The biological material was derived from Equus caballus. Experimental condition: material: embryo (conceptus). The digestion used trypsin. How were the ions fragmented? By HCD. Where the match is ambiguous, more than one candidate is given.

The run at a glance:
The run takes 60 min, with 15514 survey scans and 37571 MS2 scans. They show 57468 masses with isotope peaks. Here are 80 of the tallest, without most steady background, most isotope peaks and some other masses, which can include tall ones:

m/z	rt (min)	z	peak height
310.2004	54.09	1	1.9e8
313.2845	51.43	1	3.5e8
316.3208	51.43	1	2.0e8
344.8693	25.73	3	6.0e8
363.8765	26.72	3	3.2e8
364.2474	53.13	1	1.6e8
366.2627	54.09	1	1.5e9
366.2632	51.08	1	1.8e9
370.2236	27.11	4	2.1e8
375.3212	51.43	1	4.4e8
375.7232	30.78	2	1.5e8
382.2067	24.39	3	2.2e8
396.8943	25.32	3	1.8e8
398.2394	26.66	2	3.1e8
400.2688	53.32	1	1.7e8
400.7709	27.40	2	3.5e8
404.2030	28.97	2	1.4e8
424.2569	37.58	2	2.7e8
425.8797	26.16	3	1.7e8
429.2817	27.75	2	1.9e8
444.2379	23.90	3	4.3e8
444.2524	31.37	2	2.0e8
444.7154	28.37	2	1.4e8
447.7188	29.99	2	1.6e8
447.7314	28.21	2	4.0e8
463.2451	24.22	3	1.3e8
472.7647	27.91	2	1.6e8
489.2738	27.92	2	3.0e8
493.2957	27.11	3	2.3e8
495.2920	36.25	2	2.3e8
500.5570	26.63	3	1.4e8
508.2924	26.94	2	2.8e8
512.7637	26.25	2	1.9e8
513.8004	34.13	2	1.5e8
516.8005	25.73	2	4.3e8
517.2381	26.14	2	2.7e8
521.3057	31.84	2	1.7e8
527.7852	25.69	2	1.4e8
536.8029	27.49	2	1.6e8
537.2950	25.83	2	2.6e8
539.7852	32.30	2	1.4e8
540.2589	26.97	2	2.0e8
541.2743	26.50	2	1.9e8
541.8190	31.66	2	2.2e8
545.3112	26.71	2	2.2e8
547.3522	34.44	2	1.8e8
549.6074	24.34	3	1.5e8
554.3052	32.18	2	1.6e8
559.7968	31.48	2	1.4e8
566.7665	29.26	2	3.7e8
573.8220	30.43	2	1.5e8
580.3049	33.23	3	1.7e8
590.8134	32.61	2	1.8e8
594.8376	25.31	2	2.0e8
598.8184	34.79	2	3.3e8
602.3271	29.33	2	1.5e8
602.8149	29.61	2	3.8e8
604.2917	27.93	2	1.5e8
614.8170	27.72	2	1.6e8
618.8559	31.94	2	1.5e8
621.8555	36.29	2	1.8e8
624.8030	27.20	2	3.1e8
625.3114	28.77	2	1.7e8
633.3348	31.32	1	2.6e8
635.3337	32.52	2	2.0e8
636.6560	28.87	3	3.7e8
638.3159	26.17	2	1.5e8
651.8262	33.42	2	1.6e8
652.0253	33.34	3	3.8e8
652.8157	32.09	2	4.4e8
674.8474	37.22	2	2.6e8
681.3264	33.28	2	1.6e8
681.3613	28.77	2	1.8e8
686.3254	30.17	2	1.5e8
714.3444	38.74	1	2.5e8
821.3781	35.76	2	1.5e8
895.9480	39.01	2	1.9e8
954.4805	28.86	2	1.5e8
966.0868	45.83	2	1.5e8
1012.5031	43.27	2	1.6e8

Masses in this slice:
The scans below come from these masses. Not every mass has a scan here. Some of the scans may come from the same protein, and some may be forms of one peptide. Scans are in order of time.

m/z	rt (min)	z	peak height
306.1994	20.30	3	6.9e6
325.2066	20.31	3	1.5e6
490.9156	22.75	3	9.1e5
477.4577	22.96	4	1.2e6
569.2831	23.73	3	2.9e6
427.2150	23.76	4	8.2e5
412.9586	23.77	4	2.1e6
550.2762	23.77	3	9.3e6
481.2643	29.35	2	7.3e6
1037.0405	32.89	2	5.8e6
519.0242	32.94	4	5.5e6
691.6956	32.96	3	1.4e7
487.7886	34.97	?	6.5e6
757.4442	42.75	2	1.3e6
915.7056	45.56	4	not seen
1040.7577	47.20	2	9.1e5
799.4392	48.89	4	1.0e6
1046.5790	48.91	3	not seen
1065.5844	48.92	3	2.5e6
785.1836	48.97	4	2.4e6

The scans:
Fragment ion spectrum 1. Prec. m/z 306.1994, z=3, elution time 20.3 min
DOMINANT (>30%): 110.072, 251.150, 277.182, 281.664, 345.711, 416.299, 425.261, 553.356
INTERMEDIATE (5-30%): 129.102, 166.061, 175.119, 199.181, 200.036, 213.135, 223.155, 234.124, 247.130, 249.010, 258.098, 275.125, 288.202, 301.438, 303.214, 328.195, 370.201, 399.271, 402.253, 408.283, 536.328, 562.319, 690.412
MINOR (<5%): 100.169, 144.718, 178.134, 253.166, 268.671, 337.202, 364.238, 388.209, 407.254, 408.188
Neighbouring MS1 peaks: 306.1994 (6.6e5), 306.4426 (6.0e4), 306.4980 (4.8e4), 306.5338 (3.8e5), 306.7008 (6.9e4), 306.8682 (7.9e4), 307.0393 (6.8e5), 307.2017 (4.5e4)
Fragment annotation:
- 303.214: y2 +RK
- 416.299: y3 +L
- 553.356: y4 +H
- 277.182: y4 2+
- 690.412: y5 +H
- 345.711: y5 2+
- 402.253: y6 2+ +I
- 364.238: b3 +LIH
- 251.150: b4 2+ +H
- 129.102: y1-H2O
- 399.271: y3-NH3
- 536.328: y4-NH3
- 268.671: y4-NH3 2+
- 337.202: y5-NH3 2+
- 199.181: a2
- 247.130: internal HH-CO
- 275.125: internal HH
- 388.209: internal IHH
- 407.254: internal HLR
- 110.072: imm H
Best match: LIHHLRK - secure
From: Pseudouridine-5'-phosphatase (PUDP, A0A3Q2IC83)

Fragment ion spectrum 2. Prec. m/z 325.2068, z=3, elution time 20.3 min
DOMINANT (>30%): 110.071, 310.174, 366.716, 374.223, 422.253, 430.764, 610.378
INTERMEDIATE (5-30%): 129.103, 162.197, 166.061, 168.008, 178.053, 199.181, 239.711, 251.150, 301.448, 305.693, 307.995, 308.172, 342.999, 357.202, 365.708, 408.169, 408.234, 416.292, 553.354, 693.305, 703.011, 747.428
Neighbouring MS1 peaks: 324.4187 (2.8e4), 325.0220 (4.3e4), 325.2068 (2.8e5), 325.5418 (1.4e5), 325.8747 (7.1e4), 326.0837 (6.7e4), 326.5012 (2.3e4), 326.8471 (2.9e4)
Relative to scan 1, the neutral mass is about 57.02 Da heavier. Recurring here: scan 1's y3. Moved by the same mass, divided by the ion's charge: scan 1's y4 to 610.378, y4 2+ to 305.693, y5 to 747.428, y5 2+ to 374.223, y6 2+ to 430.764.
Fragment annotation:
- 416.292: y3 +LRK
- 610.378: y4 +H[Carbamidomethyl]
- 305.693: y4 2+
- 747.428: y5 +H
- 374.223: y5 2+
- 430.764: y6 2+ +I
- 129.103: y1-H2O
- 365.708: y5-NH3 2+
- 422.253: y6-NH3 2+
- 199.181: a2
- 251.150: internal IH
- 308.172: internal H[Carbamidomethyl]L
- 110.071: imm H
Best match: LIHH[Carbamidomethyl]LRK - favoured
From: Pseudouridine-5'-phosphatase (PUDP, A0A3Q2IC83), if the peptide is right

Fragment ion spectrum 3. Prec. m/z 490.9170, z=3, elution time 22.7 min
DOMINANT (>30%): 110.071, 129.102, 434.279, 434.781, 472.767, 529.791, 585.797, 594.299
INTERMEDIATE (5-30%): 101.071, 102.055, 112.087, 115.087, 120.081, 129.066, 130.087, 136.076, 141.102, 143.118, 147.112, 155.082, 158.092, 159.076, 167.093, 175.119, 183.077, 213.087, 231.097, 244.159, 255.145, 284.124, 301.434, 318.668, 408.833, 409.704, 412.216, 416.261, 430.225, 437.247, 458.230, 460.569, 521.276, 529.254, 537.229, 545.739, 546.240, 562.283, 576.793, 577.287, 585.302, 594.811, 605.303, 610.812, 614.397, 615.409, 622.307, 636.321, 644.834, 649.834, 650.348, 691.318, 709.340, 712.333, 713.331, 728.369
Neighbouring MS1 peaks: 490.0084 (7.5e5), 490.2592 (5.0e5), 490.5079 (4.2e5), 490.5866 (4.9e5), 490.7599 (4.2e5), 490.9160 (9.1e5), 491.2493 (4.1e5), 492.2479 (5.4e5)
Fragment annotation: -
Best match: no peptide assigned

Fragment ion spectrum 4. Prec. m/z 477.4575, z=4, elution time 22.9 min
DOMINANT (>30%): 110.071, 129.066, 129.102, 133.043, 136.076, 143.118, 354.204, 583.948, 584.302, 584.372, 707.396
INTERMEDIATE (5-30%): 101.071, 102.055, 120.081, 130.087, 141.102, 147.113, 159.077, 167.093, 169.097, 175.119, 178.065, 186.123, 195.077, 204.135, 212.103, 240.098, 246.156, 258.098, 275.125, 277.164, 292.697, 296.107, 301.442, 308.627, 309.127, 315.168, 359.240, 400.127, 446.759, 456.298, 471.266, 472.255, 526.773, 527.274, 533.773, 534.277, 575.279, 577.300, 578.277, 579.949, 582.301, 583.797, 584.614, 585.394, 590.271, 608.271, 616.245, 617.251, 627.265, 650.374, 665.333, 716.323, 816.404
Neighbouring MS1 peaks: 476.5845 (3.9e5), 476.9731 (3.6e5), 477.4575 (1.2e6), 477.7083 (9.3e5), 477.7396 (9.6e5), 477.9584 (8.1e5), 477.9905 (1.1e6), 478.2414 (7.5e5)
Fragment annotation:
- 175.119: y1 +R
- 246.156: y2 +A
- 359.240: y3 +L
- 277.164: y4 2+ +H[Carbamidomethyl]
- 707.396: y6 +PG
- 354.204: y6 2+
- 446.759: y8 2+ +GK
- 526.773: y9 2+ +C[Carbamidomethyl]
- 583.797: y10 2+ +N
- 665.333: y11 2+ +Y
- 575.279: y10-NH3 2+
- 240.098: b2-H2O
- 400.127: b3-H2O
- 102.055: a1
- 101.071: imm Q
- 110.071: imm H
- 133.043: imm C(cam)
- 136.076: imm Y
Best match: EQC[Carbamidomethyl]C[Carbamidomethyl]YNC[Carbamidomethyl]GKPGH[Carbamidomethyl]LAR - favoured
From: CCHC-type zinc finger nucleic acid binding protein (CNBP, F6YF95), if the peptide is right

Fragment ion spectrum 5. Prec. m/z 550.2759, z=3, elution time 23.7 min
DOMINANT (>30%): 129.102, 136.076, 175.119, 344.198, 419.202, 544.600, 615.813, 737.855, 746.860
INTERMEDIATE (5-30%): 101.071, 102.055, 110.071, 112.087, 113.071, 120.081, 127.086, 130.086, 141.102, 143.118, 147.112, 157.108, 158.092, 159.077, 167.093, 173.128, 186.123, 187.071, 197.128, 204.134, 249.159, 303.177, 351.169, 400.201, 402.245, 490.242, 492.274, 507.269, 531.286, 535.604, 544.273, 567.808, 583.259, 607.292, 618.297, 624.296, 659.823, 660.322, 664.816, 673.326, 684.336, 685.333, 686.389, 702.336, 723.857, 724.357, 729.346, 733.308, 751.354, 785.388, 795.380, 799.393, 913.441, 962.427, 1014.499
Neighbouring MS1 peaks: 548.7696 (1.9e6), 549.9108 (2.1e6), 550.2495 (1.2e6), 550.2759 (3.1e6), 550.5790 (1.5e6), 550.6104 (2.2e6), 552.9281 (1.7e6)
Fragment annotation:
- 175.119: y1 +R
- 303.177: y2 +Q
- 402.245: y3 +V
- 531.286: y4 +E
- 344.198: y5 2+ +R
- 615.813: y11 2+
- 673.326: y12 2+ +D
- 746.860: y13 2+ +F
- 419.202: b3 +RFD
- 490.242: b4 +A
- 618.297: b5 +Q
- 962.427: b9
- 624.296: b11 2+ +RE
- 737.855: b13 2+ +VQ
- 157.108: y1-H2O
- 158.092: y1-NH3
- 785.388: y6-NH3
- 913.441: y8-NH3
- 1014.499: y9-NH3
- 351.169: b6-H2O 2+
- 664.816: b12-H2O 2+
- 729.346: b13-NH3 2+
- 544.273: p-H2O 3+
- 544.600: p-NH3 3+
- 159.077: internal TG
- 187.071: internal DA
- 101.071: imm Q
- 102.055: imm E
- 112.087: imm R-NH3
- 120.081: imm F
Best match: RFDAQTGADREVQR - secure
From: Proteasome 26S subunit, ATPase 4 (PSMC4, A0A3Q2HMJ0)

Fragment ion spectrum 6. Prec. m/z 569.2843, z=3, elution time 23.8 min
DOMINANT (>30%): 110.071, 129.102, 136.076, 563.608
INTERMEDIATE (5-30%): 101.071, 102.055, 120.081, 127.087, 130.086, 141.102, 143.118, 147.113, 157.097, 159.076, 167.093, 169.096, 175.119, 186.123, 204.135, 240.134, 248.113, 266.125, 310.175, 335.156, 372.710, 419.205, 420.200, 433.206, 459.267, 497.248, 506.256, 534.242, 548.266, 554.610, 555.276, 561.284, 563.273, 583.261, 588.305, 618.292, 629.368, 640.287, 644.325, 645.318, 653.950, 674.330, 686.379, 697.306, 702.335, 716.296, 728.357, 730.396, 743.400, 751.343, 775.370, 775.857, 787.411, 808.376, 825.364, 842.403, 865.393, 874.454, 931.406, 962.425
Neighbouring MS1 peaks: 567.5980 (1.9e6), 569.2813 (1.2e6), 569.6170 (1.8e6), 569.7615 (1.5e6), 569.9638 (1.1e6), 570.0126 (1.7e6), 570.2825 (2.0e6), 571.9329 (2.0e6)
Against scan 5, this peptide measures about 57.03 Da heavier. The peaks in common include scan 5's b3, b5, b9 and y1. Shifted by that mass, divided by the ion's charge: scan 5's y4 to 588.305, y5 2+ to 372.710, y11 2+ to 644.325, y13 2+ to 775.370.
Fragment annotation:
- 175.119: y1 +R
- 588.305: y4 +E[Carbamidomethyl]VQ
- 372.710: y5 2+ +R
- 644.325: y11 2+
- 775.370: y13 2+ +FD
- 419.205: b3 +RFD
- 618.292: b5 +AQ
- 962.425: b9
- 702.335: b12 2+ +RE[Carbamidomethyl]V
- 842.403: y6-NH3
- 563.273: p-H2O 3+
- 563.608: p-NH3 3+
- 101.071: imm Q
- 120.081: imm F
Best match: RFDAQTGADRE[Carbamidomethyl]VQR - uncertain
From: Proteasome 26S subunit, ATPase 4 (PSMC4, A0A3Q2HMJ0), if the peptide is right

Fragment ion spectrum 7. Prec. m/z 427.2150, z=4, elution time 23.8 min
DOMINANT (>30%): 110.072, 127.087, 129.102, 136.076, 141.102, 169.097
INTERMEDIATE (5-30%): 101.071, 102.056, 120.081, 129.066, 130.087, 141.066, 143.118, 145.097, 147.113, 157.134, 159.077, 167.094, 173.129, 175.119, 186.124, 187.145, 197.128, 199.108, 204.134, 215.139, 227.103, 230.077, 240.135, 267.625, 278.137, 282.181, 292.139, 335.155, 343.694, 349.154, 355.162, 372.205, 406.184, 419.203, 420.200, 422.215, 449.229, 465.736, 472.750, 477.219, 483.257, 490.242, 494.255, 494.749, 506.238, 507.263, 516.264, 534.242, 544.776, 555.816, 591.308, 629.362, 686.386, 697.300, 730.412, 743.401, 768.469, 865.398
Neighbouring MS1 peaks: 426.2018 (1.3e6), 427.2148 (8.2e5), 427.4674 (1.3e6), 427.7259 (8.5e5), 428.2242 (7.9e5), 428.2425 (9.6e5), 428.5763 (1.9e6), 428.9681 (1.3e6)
Fragment annotation:
- 175.119: y1 +R
- 465.736: y7 2+
- 494.255: y8 2+ +G
- 544.776: y9 2+ +T
- 419.203: b3 +RFD
- 490.242: b4 +A
- 101.071: imm Q
- 102.056: imm E
- 120.081: imm F
Best match: RFDAQTGAD[Carbamidomethyl]REVQR - outside chance / RFDAQTGADRE[Carbamidomethyl]VQR - outside chance
These differ only in where the modification sits.
From: Proteasome 26S subunit, ATPase 4 (PSMC4, A0A3Q2HMJ0), if the peptide is right

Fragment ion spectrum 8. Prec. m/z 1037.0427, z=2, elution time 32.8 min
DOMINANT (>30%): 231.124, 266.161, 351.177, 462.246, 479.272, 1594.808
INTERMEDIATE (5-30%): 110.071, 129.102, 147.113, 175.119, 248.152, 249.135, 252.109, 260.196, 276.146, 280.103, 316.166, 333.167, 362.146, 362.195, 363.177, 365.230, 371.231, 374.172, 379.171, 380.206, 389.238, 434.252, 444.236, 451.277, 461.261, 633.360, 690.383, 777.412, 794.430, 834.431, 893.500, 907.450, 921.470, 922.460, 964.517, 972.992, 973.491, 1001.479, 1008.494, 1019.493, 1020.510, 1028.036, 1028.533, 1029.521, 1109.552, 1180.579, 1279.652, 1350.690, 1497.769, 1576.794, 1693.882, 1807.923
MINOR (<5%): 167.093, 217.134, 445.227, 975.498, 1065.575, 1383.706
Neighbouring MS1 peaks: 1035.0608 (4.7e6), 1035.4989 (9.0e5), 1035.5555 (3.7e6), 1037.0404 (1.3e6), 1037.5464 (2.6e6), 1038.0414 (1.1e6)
Fragment annotation:
- 147.113: y1 +K
- 260.196: y2 +L
- 389.238: y3 +E
- 633.360: y5 +PF
- 690.383: y6 +G
- 777.412: y7 +S
- 834.431: y8 +G
- 921.470: y9 +S
- 1008.494: y10 +S
- 1109.552: y11 +T
- 1180.579: y12 +A
- 1279.652: y13 +V
- 1350.690: y14 +A
- 1497.769: y15 +F
- 1594.808: y16 +P
- 1693.882: y17 +V
- 1807.923: y18 +N
- 972.992: y19 2+ +H
- 266.161: b2 +KH
- 380.206: b3 +N
- 479.272: b4 +V
- 794.430: b7 +PFA
- 893.500: b8 +V
- 1065.575: b10 +AT
- 1383.706: b14
- 907.450: b18 2+
- 129.102: y1-H2O
- 371.231: y3-H2O
- 1576.794: y16-H2O
- 248.152: b2-H2O
- 249.135: b2-NH3
- 362.195: b3-H2O
- 363.177: b3-NH3
- 461.261: b4-H2O
- 462.246: b4-NH3
- 451.277: a4
- 1028.036: p-H2O 2+
- 1028.533: p-NH3 2+
- 252.109: internal HN
- 316.166: internal PFA
- 351.177: internal HNV
- 374.172: internal PFE
- 110.071: imm H
- 973.491: y19 2+ iso1
Best match: KHNVPFAVATSSGSGPFELK - secure
From: Pseudouridine-5'-phosphatase (PUDP, A0A3Q2IC83)

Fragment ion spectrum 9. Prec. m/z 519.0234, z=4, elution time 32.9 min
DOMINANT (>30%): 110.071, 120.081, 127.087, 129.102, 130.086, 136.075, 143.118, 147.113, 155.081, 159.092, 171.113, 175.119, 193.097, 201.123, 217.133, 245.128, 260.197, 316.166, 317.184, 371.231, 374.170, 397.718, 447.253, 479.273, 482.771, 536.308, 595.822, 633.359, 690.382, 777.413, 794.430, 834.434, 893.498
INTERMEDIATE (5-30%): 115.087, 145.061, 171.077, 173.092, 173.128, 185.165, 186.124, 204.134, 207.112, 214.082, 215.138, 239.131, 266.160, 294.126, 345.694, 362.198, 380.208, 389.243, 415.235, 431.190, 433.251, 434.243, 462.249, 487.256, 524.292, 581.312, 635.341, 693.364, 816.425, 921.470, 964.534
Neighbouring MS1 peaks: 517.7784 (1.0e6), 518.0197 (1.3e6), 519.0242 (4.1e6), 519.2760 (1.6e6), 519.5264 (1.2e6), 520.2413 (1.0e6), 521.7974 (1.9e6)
The same neutral mass as scan 8, at another charge and at about the same time. Shared peaks include scan 8's y1, y2, y3, y5, y6, y7, y8 and y9.
Fragment annotation:
- 147.113: y1 +K
- 260.197: y2 +L
- 389.243: y3 +E
- 536.308: y4 +F
- 633.359: y5 +P
- 317.184: y5 2+
- 690.382: y6 +G
- 345.694: y6 2+
- 777.413: y7 +S
- 834.434: y8 +G
- 921.470: y9 +S
- 266.160: b2 +KH
- 380.208: b3 +N
- 479.273: b4 +V
- 362.198: b6 2+ +PF
- 794.430: b7 +A
- 397.718: b7 2+
- 893.498: b8 +V
- 447.253: b8 2+
- 964.534: b9 +A
- 482.771: b9 2+
- 129.102: y1-H2O
- 130.086: y1-NH3
- 371.231: y3-H2O
- 816.425: y8-H2O
- 462.249: b4-NH3
- 524.292: b10-H2O 2+
- 127.087: internal GP-CO
- 143.118: internal AV-CO
- 145.061: internal SG
- 155.081: internal GP
- 171.113: internal AV
- 173.092: internal AT
- 217.133: internal PF-CO
- 245.128: internal PF
- 316.166: internal PFA
- 374.170: internal PFE
- 415.235: internal VPFA
- 431.190: internal GPFE
- 487.256: internal PFEL
- 110.071: imm H
- 120.081: imm F
Best match: KHNVPFAVATSSGSGPFELK - secure
From: Pseudouridine-5'-phosphatase (PUDP, A0A3Q2IC83)

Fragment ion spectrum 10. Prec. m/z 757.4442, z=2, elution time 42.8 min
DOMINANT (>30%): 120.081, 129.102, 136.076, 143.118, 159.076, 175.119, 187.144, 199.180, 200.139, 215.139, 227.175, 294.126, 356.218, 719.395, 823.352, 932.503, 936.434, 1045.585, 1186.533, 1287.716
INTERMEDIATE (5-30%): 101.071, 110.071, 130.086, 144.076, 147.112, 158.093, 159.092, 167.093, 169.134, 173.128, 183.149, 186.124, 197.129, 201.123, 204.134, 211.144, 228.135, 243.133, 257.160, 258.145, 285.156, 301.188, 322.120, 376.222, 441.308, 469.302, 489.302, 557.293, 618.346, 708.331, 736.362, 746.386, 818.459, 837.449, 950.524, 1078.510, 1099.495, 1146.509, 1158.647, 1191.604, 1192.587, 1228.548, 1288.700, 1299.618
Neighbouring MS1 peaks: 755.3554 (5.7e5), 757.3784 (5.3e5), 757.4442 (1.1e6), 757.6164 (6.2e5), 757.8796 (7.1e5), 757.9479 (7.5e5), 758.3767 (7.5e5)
Fragment annotation:
- 147.112: y1 +K
- 376.222: y3 +TQ
- 489.302: y4 +L
- 618.346: y5 +E
- 719.395: y6 +T
- 818.459: y7 +V
- 932.503: y8 +N
- 1045.585: y9 +L
- 1287.716: y11 +EL
- 227.175: b2 +II
- 356.218: b3 +E
- 469.302: b4 +L
- 129.102: y1-H2O
- 130.086: y1-NH3
- 257.160: y2-H2O
- 258.145: y2-NH3
- 199.180: a2
- 441.308: a4
- 101.071: imm Q
Best match: IIELLNVTELTQK - secure
From: Signal transducer and activator of transcription (STAT1, A0A9L0RQS9)
Probable co-eluting peptide: TIISYIDEQFER (2+, m/z 757.38): y1 175.119, b2 215.139, y5 708.331, y6 823.352, y9 1186.533, y10 1299.618

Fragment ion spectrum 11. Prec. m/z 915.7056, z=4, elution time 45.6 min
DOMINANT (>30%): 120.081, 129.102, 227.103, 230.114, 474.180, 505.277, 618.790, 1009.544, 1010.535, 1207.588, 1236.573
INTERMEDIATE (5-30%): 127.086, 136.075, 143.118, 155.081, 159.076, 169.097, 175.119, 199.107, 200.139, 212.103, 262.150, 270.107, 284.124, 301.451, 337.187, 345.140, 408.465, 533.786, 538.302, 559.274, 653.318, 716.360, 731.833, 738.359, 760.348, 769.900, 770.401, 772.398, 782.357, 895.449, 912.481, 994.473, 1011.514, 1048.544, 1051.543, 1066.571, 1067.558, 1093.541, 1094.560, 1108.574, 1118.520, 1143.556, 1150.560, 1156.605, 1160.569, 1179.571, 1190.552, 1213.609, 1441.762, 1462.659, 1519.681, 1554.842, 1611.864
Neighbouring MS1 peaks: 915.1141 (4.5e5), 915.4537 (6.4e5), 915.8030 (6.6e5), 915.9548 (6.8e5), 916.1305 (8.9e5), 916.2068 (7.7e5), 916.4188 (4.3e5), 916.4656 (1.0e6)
Fragment annotation:
- 175.119: y1 +R
- 262.150: y2 +S
- 538.302: y4 +LY
- 653.318: y5 +D
- 782.357: y6 +E
- 895.449: y7 +L
- 1236.573: y10 +PED
- 618.790: y10 2+
- 1462.659: y12 +PE
- 731.833: y12 2+
- 1519.681: y13 +G
- 760.348: y13 2+
- 230.114: b2 +TQ
- 345.140: b3 +D
- 474.180: b4 +E
- 212.103: b2-H2O
- 284.124: internal GPE
- 120.081: imm F
- 136.075: imm Y
Best match: TQDEIPALSVSRPQTGLSFLGPEPEDLEDLYSR - probable
From: Proteasome 26S subunit, ATPase 4 (PSMC4, A0A3Q2HMJ0)

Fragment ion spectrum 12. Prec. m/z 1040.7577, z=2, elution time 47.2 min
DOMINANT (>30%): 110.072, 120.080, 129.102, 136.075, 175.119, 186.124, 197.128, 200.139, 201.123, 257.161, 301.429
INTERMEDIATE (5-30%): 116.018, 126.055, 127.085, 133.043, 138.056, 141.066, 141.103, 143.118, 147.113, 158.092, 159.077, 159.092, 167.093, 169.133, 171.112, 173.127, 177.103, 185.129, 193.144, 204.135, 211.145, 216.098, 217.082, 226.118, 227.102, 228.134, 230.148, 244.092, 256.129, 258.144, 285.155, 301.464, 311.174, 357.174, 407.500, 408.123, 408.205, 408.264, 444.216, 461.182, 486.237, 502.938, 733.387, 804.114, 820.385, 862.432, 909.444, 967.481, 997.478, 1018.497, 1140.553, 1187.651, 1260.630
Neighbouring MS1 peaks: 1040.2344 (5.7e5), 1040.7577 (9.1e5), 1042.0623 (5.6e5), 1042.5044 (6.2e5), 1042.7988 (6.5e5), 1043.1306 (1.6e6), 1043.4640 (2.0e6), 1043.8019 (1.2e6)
Fragment annotation: -
Best match: not identified

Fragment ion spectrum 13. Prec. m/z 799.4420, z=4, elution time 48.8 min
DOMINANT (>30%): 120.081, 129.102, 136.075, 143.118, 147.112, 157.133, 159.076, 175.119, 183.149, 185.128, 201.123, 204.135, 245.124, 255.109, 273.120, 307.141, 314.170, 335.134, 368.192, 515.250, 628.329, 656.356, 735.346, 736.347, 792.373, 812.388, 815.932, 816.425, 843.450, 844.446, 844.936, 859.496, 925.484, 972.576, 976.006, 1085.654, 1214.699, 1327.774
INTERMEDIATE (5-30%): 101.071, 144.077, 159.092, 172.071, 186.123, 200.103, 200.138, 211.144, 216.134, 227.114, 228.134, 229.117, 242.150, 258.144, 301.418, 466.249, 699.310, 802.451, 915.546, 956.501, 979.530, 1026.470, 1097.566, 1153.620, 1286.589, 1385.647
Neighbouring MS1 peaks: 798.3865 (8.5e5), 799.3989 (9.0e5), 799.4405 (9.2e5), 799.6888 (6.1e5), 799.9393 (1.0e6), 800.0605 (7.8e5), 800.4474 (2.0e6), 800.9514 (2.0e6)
Fragment annotation:
- 147.112: y1 +K
- 735.346: y6
- 815.932: y14 2+
- 185.128: b2 +AL
- 314.170: b3 +E
- 1097.566: b10
- 129.102: y1-H2O
- 157.133: a2
- 101.071: imm Q
Best match: ALEVAQTVID[Carbamidomethyl]ILQLPISKEELVEETQTK - outside chance / ALEVAQTVIDILQLPISKEELVE[Carbamidomethyl]ETQTK - outside chance / ALEVAQTVIDILQLPISKEELVEE[Carbamidomethyl]TQTK - outside chance
These differ only in where the modification sits.
From: Pseudouridine-5'-phosphatase (PUDP, A0A3Q2IC83), if the peptide is right

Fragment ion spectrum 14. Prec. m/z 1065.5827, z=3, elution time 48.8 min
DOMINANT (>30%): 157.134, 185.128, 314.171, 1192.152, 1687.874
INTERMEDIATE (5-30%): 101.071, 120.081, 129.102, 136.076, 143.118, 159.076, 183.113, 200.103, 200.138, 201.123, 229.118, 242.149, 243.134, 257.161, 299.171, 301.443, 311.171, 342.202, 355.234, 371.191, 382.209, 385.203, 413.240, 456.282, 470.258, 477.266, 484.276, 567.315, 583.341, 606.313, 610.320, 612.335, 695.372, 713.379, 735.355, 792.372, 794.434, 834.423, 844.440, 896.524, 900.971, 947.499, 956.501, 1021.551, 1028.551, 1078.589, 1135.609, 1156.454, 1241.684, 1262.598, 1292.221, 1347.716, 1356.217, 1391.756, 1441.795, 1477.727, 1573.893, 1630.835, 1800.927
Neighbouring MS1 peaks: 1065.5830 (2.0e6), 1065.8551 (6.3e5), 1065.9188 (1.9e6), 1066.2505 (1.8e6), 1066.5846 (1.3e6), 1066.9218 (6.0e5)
Fragment annotation:
- 477.266: y4
- 606.313: y5 +E
- 735.355: y6 +E
- 834.423: y7 +V
- 947.499: y8 +L
- 1262.598: y10 +E[Carbamidomethyl]E
- 1477.727: y12 +SK
- 1687.874: y14 +PI
- 844.440: y14 2+
- 900.971: y15 2+ +L
- 1021.551: y17 2+ +LQ
- 1135.609: y19 2+ +DI
- 1192.152: y20 2+ +I
- 1241.684: y21 2+ +V
- 1292.221: y22 2+ +T
- 1391.756: y24 2+ +AQ
- 185.128: b2 +AL
- 314.171: b3 +E
- 413.240: b4 +V
- 484.276: b5 +A
- 612.335: b6 +Q
- 713.379: b7 +T
- 129.102: y1-H2O
- 956.501: y16-NH3 2+
- 1347.716: y23-NH3 2+
- 695.372: b7-H2O
- 794.434: b8-H2O
- 157.134: a2
- 456.282: a5
- 183.113: internal TV-H2O
- 200.103: internal AQ
- 201.123: internal TV
- 229.118: internal EV
- 242.149: internal LQ
- 243.134: internal LE
- 299.171: internal VAQ
- 342.202: internal LEV
- 355.234: internal ILQ
- 470.258: internal DILQ
- 101.071: imm Q
Best match: ALEVAQTVIDILQLPISKE[Carbamidomethyl]ELVEETQTK - outside chance / ALEVAQTVIDILQLPISKEE[Carbamidomethyl]LVEETQTK - outside chance
These differ only in where the modification sits.
From: Pseudouridine-5'-phosphatase (PUDP, A0A3Q2IC83), if the peptide is right

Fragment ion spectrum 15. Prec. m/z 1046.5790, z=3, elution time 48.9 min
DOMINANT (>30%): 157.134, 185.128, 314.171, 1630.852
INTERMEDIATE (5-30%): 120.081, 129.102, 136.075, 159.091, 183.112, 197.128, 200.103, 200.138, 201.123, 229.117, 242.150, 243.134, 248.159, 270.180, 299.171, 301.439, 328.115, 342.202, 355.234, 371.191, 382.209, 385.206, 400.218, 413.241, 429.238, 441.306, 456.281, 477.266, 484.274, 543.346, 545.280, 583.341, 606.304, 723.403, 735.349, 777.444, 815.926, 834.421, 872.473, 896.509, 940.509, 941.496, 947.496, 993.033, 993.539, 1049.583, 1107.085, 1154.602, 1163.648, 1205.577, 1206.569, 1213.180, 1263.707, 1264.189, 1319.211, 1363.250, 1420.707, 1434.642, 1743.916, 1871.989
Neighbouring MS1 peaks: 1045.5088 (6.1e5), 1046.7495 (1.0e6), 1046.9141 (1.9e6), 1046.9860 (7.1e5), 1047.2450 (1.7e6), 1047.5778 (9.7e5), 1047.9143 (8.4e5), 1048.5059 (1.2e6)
Fragment annotation:
- 248.159: y2 +TK
- 477.266: y4 +TQ
- 606.304: y5 +E
- 735.349: y6 +E
- 834.421: y7 +V
- 947.496: y8 +L
- 1205.577: y10 +EE
- 1420.707: y12 +SK
- 1630.852: y14 +PI
- 815.926: y14 2+
- 1743.916: y15 +L
- 872.473: y15 2+
- 1871.989: y16 +Q
- 993.033: y17 2+ +L
- 1049.583: y18 2+ +I
- 1107.085: y19 2+ +D
- 1163.648: y20 2+ +I
- 1213.180: y21 2+ +V
- 1263.707: y22 2+ +T
- 1363.250: y24 2+ +AQ
- 185.128: b2 +AL
- 314.171: b3 +E
- 413.241: b4 +V
- 484.274: b5 +A
- 129.102: y1-H2O
- 1319.211: y23-NH3 2+
- 157.134: a2
- 456.281: a5
- 183.112: internal TV-H2O
- 200.103: internal AQ
- 201.123: internal TV
- 229.117: internal EV
- 242.150: internal LQ
- 243.134: internal LE
- 299.171: internal VAQ
- 342.202: internal LEV
- 355.234: internal ILQ
- 400.218: internal VAQT
- 993.539: y17 2+ iso1
Best match: ALEVAQTVIDILQLPISKEELVEETQTK - secure
From: Pseudouridine-5'-phosphatase (PUDP, A0A3Q2IC83)

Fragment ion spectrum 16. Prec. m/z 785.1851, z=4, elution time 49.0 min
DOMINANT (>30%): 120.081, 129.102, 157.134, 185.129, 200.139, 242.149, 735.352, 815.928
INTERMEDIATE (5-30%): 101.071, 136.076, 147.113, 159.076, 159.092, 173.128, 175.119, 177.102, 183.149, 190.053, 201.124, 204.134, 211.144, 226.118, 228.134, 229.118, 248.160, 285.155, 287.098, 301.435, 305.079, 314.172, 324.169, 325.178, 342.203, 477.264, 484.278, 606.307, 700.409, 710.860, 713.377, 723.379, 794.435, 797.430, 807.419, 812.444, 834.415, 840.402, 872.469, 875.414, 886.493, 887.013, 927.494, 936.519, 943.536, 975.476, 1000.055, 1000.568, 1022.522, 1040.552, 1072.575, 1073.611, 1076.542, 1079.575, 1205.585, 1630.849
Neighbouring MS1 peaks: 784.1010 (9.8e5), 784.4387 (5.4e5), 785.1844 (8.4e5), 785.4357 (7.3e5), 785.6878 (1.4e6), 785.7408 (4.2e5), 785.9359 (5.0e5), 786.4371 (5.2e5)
Same neutral mass as scan 15, at another charge and at about the same time. Shared peaks include that scan's y4, y5, y6, y7, y10, y14, y14 2+ and y15 2+.
Fragment annotation:
- 147.113: y1 +K
- 248.160: y2 +T
- 477.264: y4 +TQ
- 606.307: y5 +E
- 735.352: y6 +E
- 834.415: y7 +V
- 1076.542: y9 +EL
- 1205.585: y10 +E
- 710.860: y12 2+ +SK
- 1630.849: y14 +PI
- 815.928: y14 2+
- 872.469: y15 2+ +L
- 185.129: b2 +AL
- 314.172: b3 +E
- 484.278: b5 +VA
- 713.377: b7 +QT
- 812.444: b8 +V
- 1040.552: b10 +ID
- 129.102: y1-H2O
- 807.419: y14-NH3 2+
- 927.494: y16-H2O 2+
- 794.435: b8-H2O
- 157.134: a2
- 173.128: internal TV-CO
- 183.149: internal LP-CO
- 201.124: internal TV
- 211.144: internal LP
- 229.118: internal EV
- 242.149: internal LQ
- 342.203: internal LEV
- 101.071: imm Q
Best match: ALEVAQTVIDILQLPISKEELVEETQTK - secure
From: Pseudouridine-5'-phosphatase (PUDP, A0A3Q2IC83)

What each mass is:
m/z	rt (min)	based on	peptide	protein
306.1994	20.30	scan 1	LIHHLRK	PUDP
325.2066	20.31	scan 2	LIHH[Carbamidomethyl]LRK (uncertain)	PUDP, if the peptide is right
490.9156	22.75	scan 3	not assigned	-
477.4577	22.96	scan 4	EQC[Carbamidomethyl]C[Carbamidomethyl]YNC[Carbamidomethyl]GKPGH[Carbamidomethyl]LAR (uncertain)	CNBP, if the peptide is right
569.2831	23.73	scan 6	RFDAQTGADRE[Carbamidomethyl]VQR (uncertain)	PSMC4, if the peptide is right
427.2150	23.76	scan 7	RFDAQTGAD[Carbamidomethyl]REVQR (only a guess)	PSMC4, if the peptide is right
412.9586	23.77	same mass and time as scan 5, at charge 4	RFDAQTGADREVQR	PSMC4
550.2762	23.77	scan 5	RFDAQTGADREVQR	PSMC4
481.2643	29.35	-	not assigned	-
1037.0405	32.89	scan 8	KHNVPFAVATSSGSGPFELK	PUDP
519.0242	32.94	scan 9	KHNVPFAVATSSGSGPFELK	PUDP
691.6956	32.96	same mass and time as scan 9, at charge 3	KHNVPFAVATSSGSGPFELK	PUDP
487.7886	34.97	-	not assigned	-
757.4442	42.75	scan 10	IIELLNVTELTQK	STAT1
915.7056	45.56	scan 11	TQDEIPALSVSRPQTGLSFLGPEPEDLEDLYSR	PSMC4
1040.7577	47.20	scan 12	not assigned	-
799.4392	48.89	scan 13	ALEVAQTVID[Carbamidomethyl]ILQLPISKEELVEETQTK (only a guess)	PUDP, if the peptide is right
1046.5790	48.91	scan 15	ALEVAQTVIDILQLPISKEELVEETQTK	PUDP
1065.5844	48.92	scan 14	ALEVAQTVIDILQLPISKE[Carbamidomethyl]ELVEETQTK (only a guess)	PUDP, if the peptide is right
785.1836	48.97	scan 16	ALEVAQTVIDILQLPISKEELVEETQTK	PUDP

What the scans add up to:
- Scans 1, 8, 9, 15 and 16: 3 peptides of Pseudouridine-5'-phosphatase (PUDP, A0A3Q2IC83). These scans cover residues 57-84 and 101-126 of its 231 residues. Scans 2, 13 and 14 may belong here too.
- Scans 5 and 11: 2 peptides of Proteasome 26S subunit, ATPase 4 (PSMC4, A0A3Q2HMJ0). These scans cover residues 57-89 and 320-333 of its 526 residues. Scans 6 and 7 may belong here too.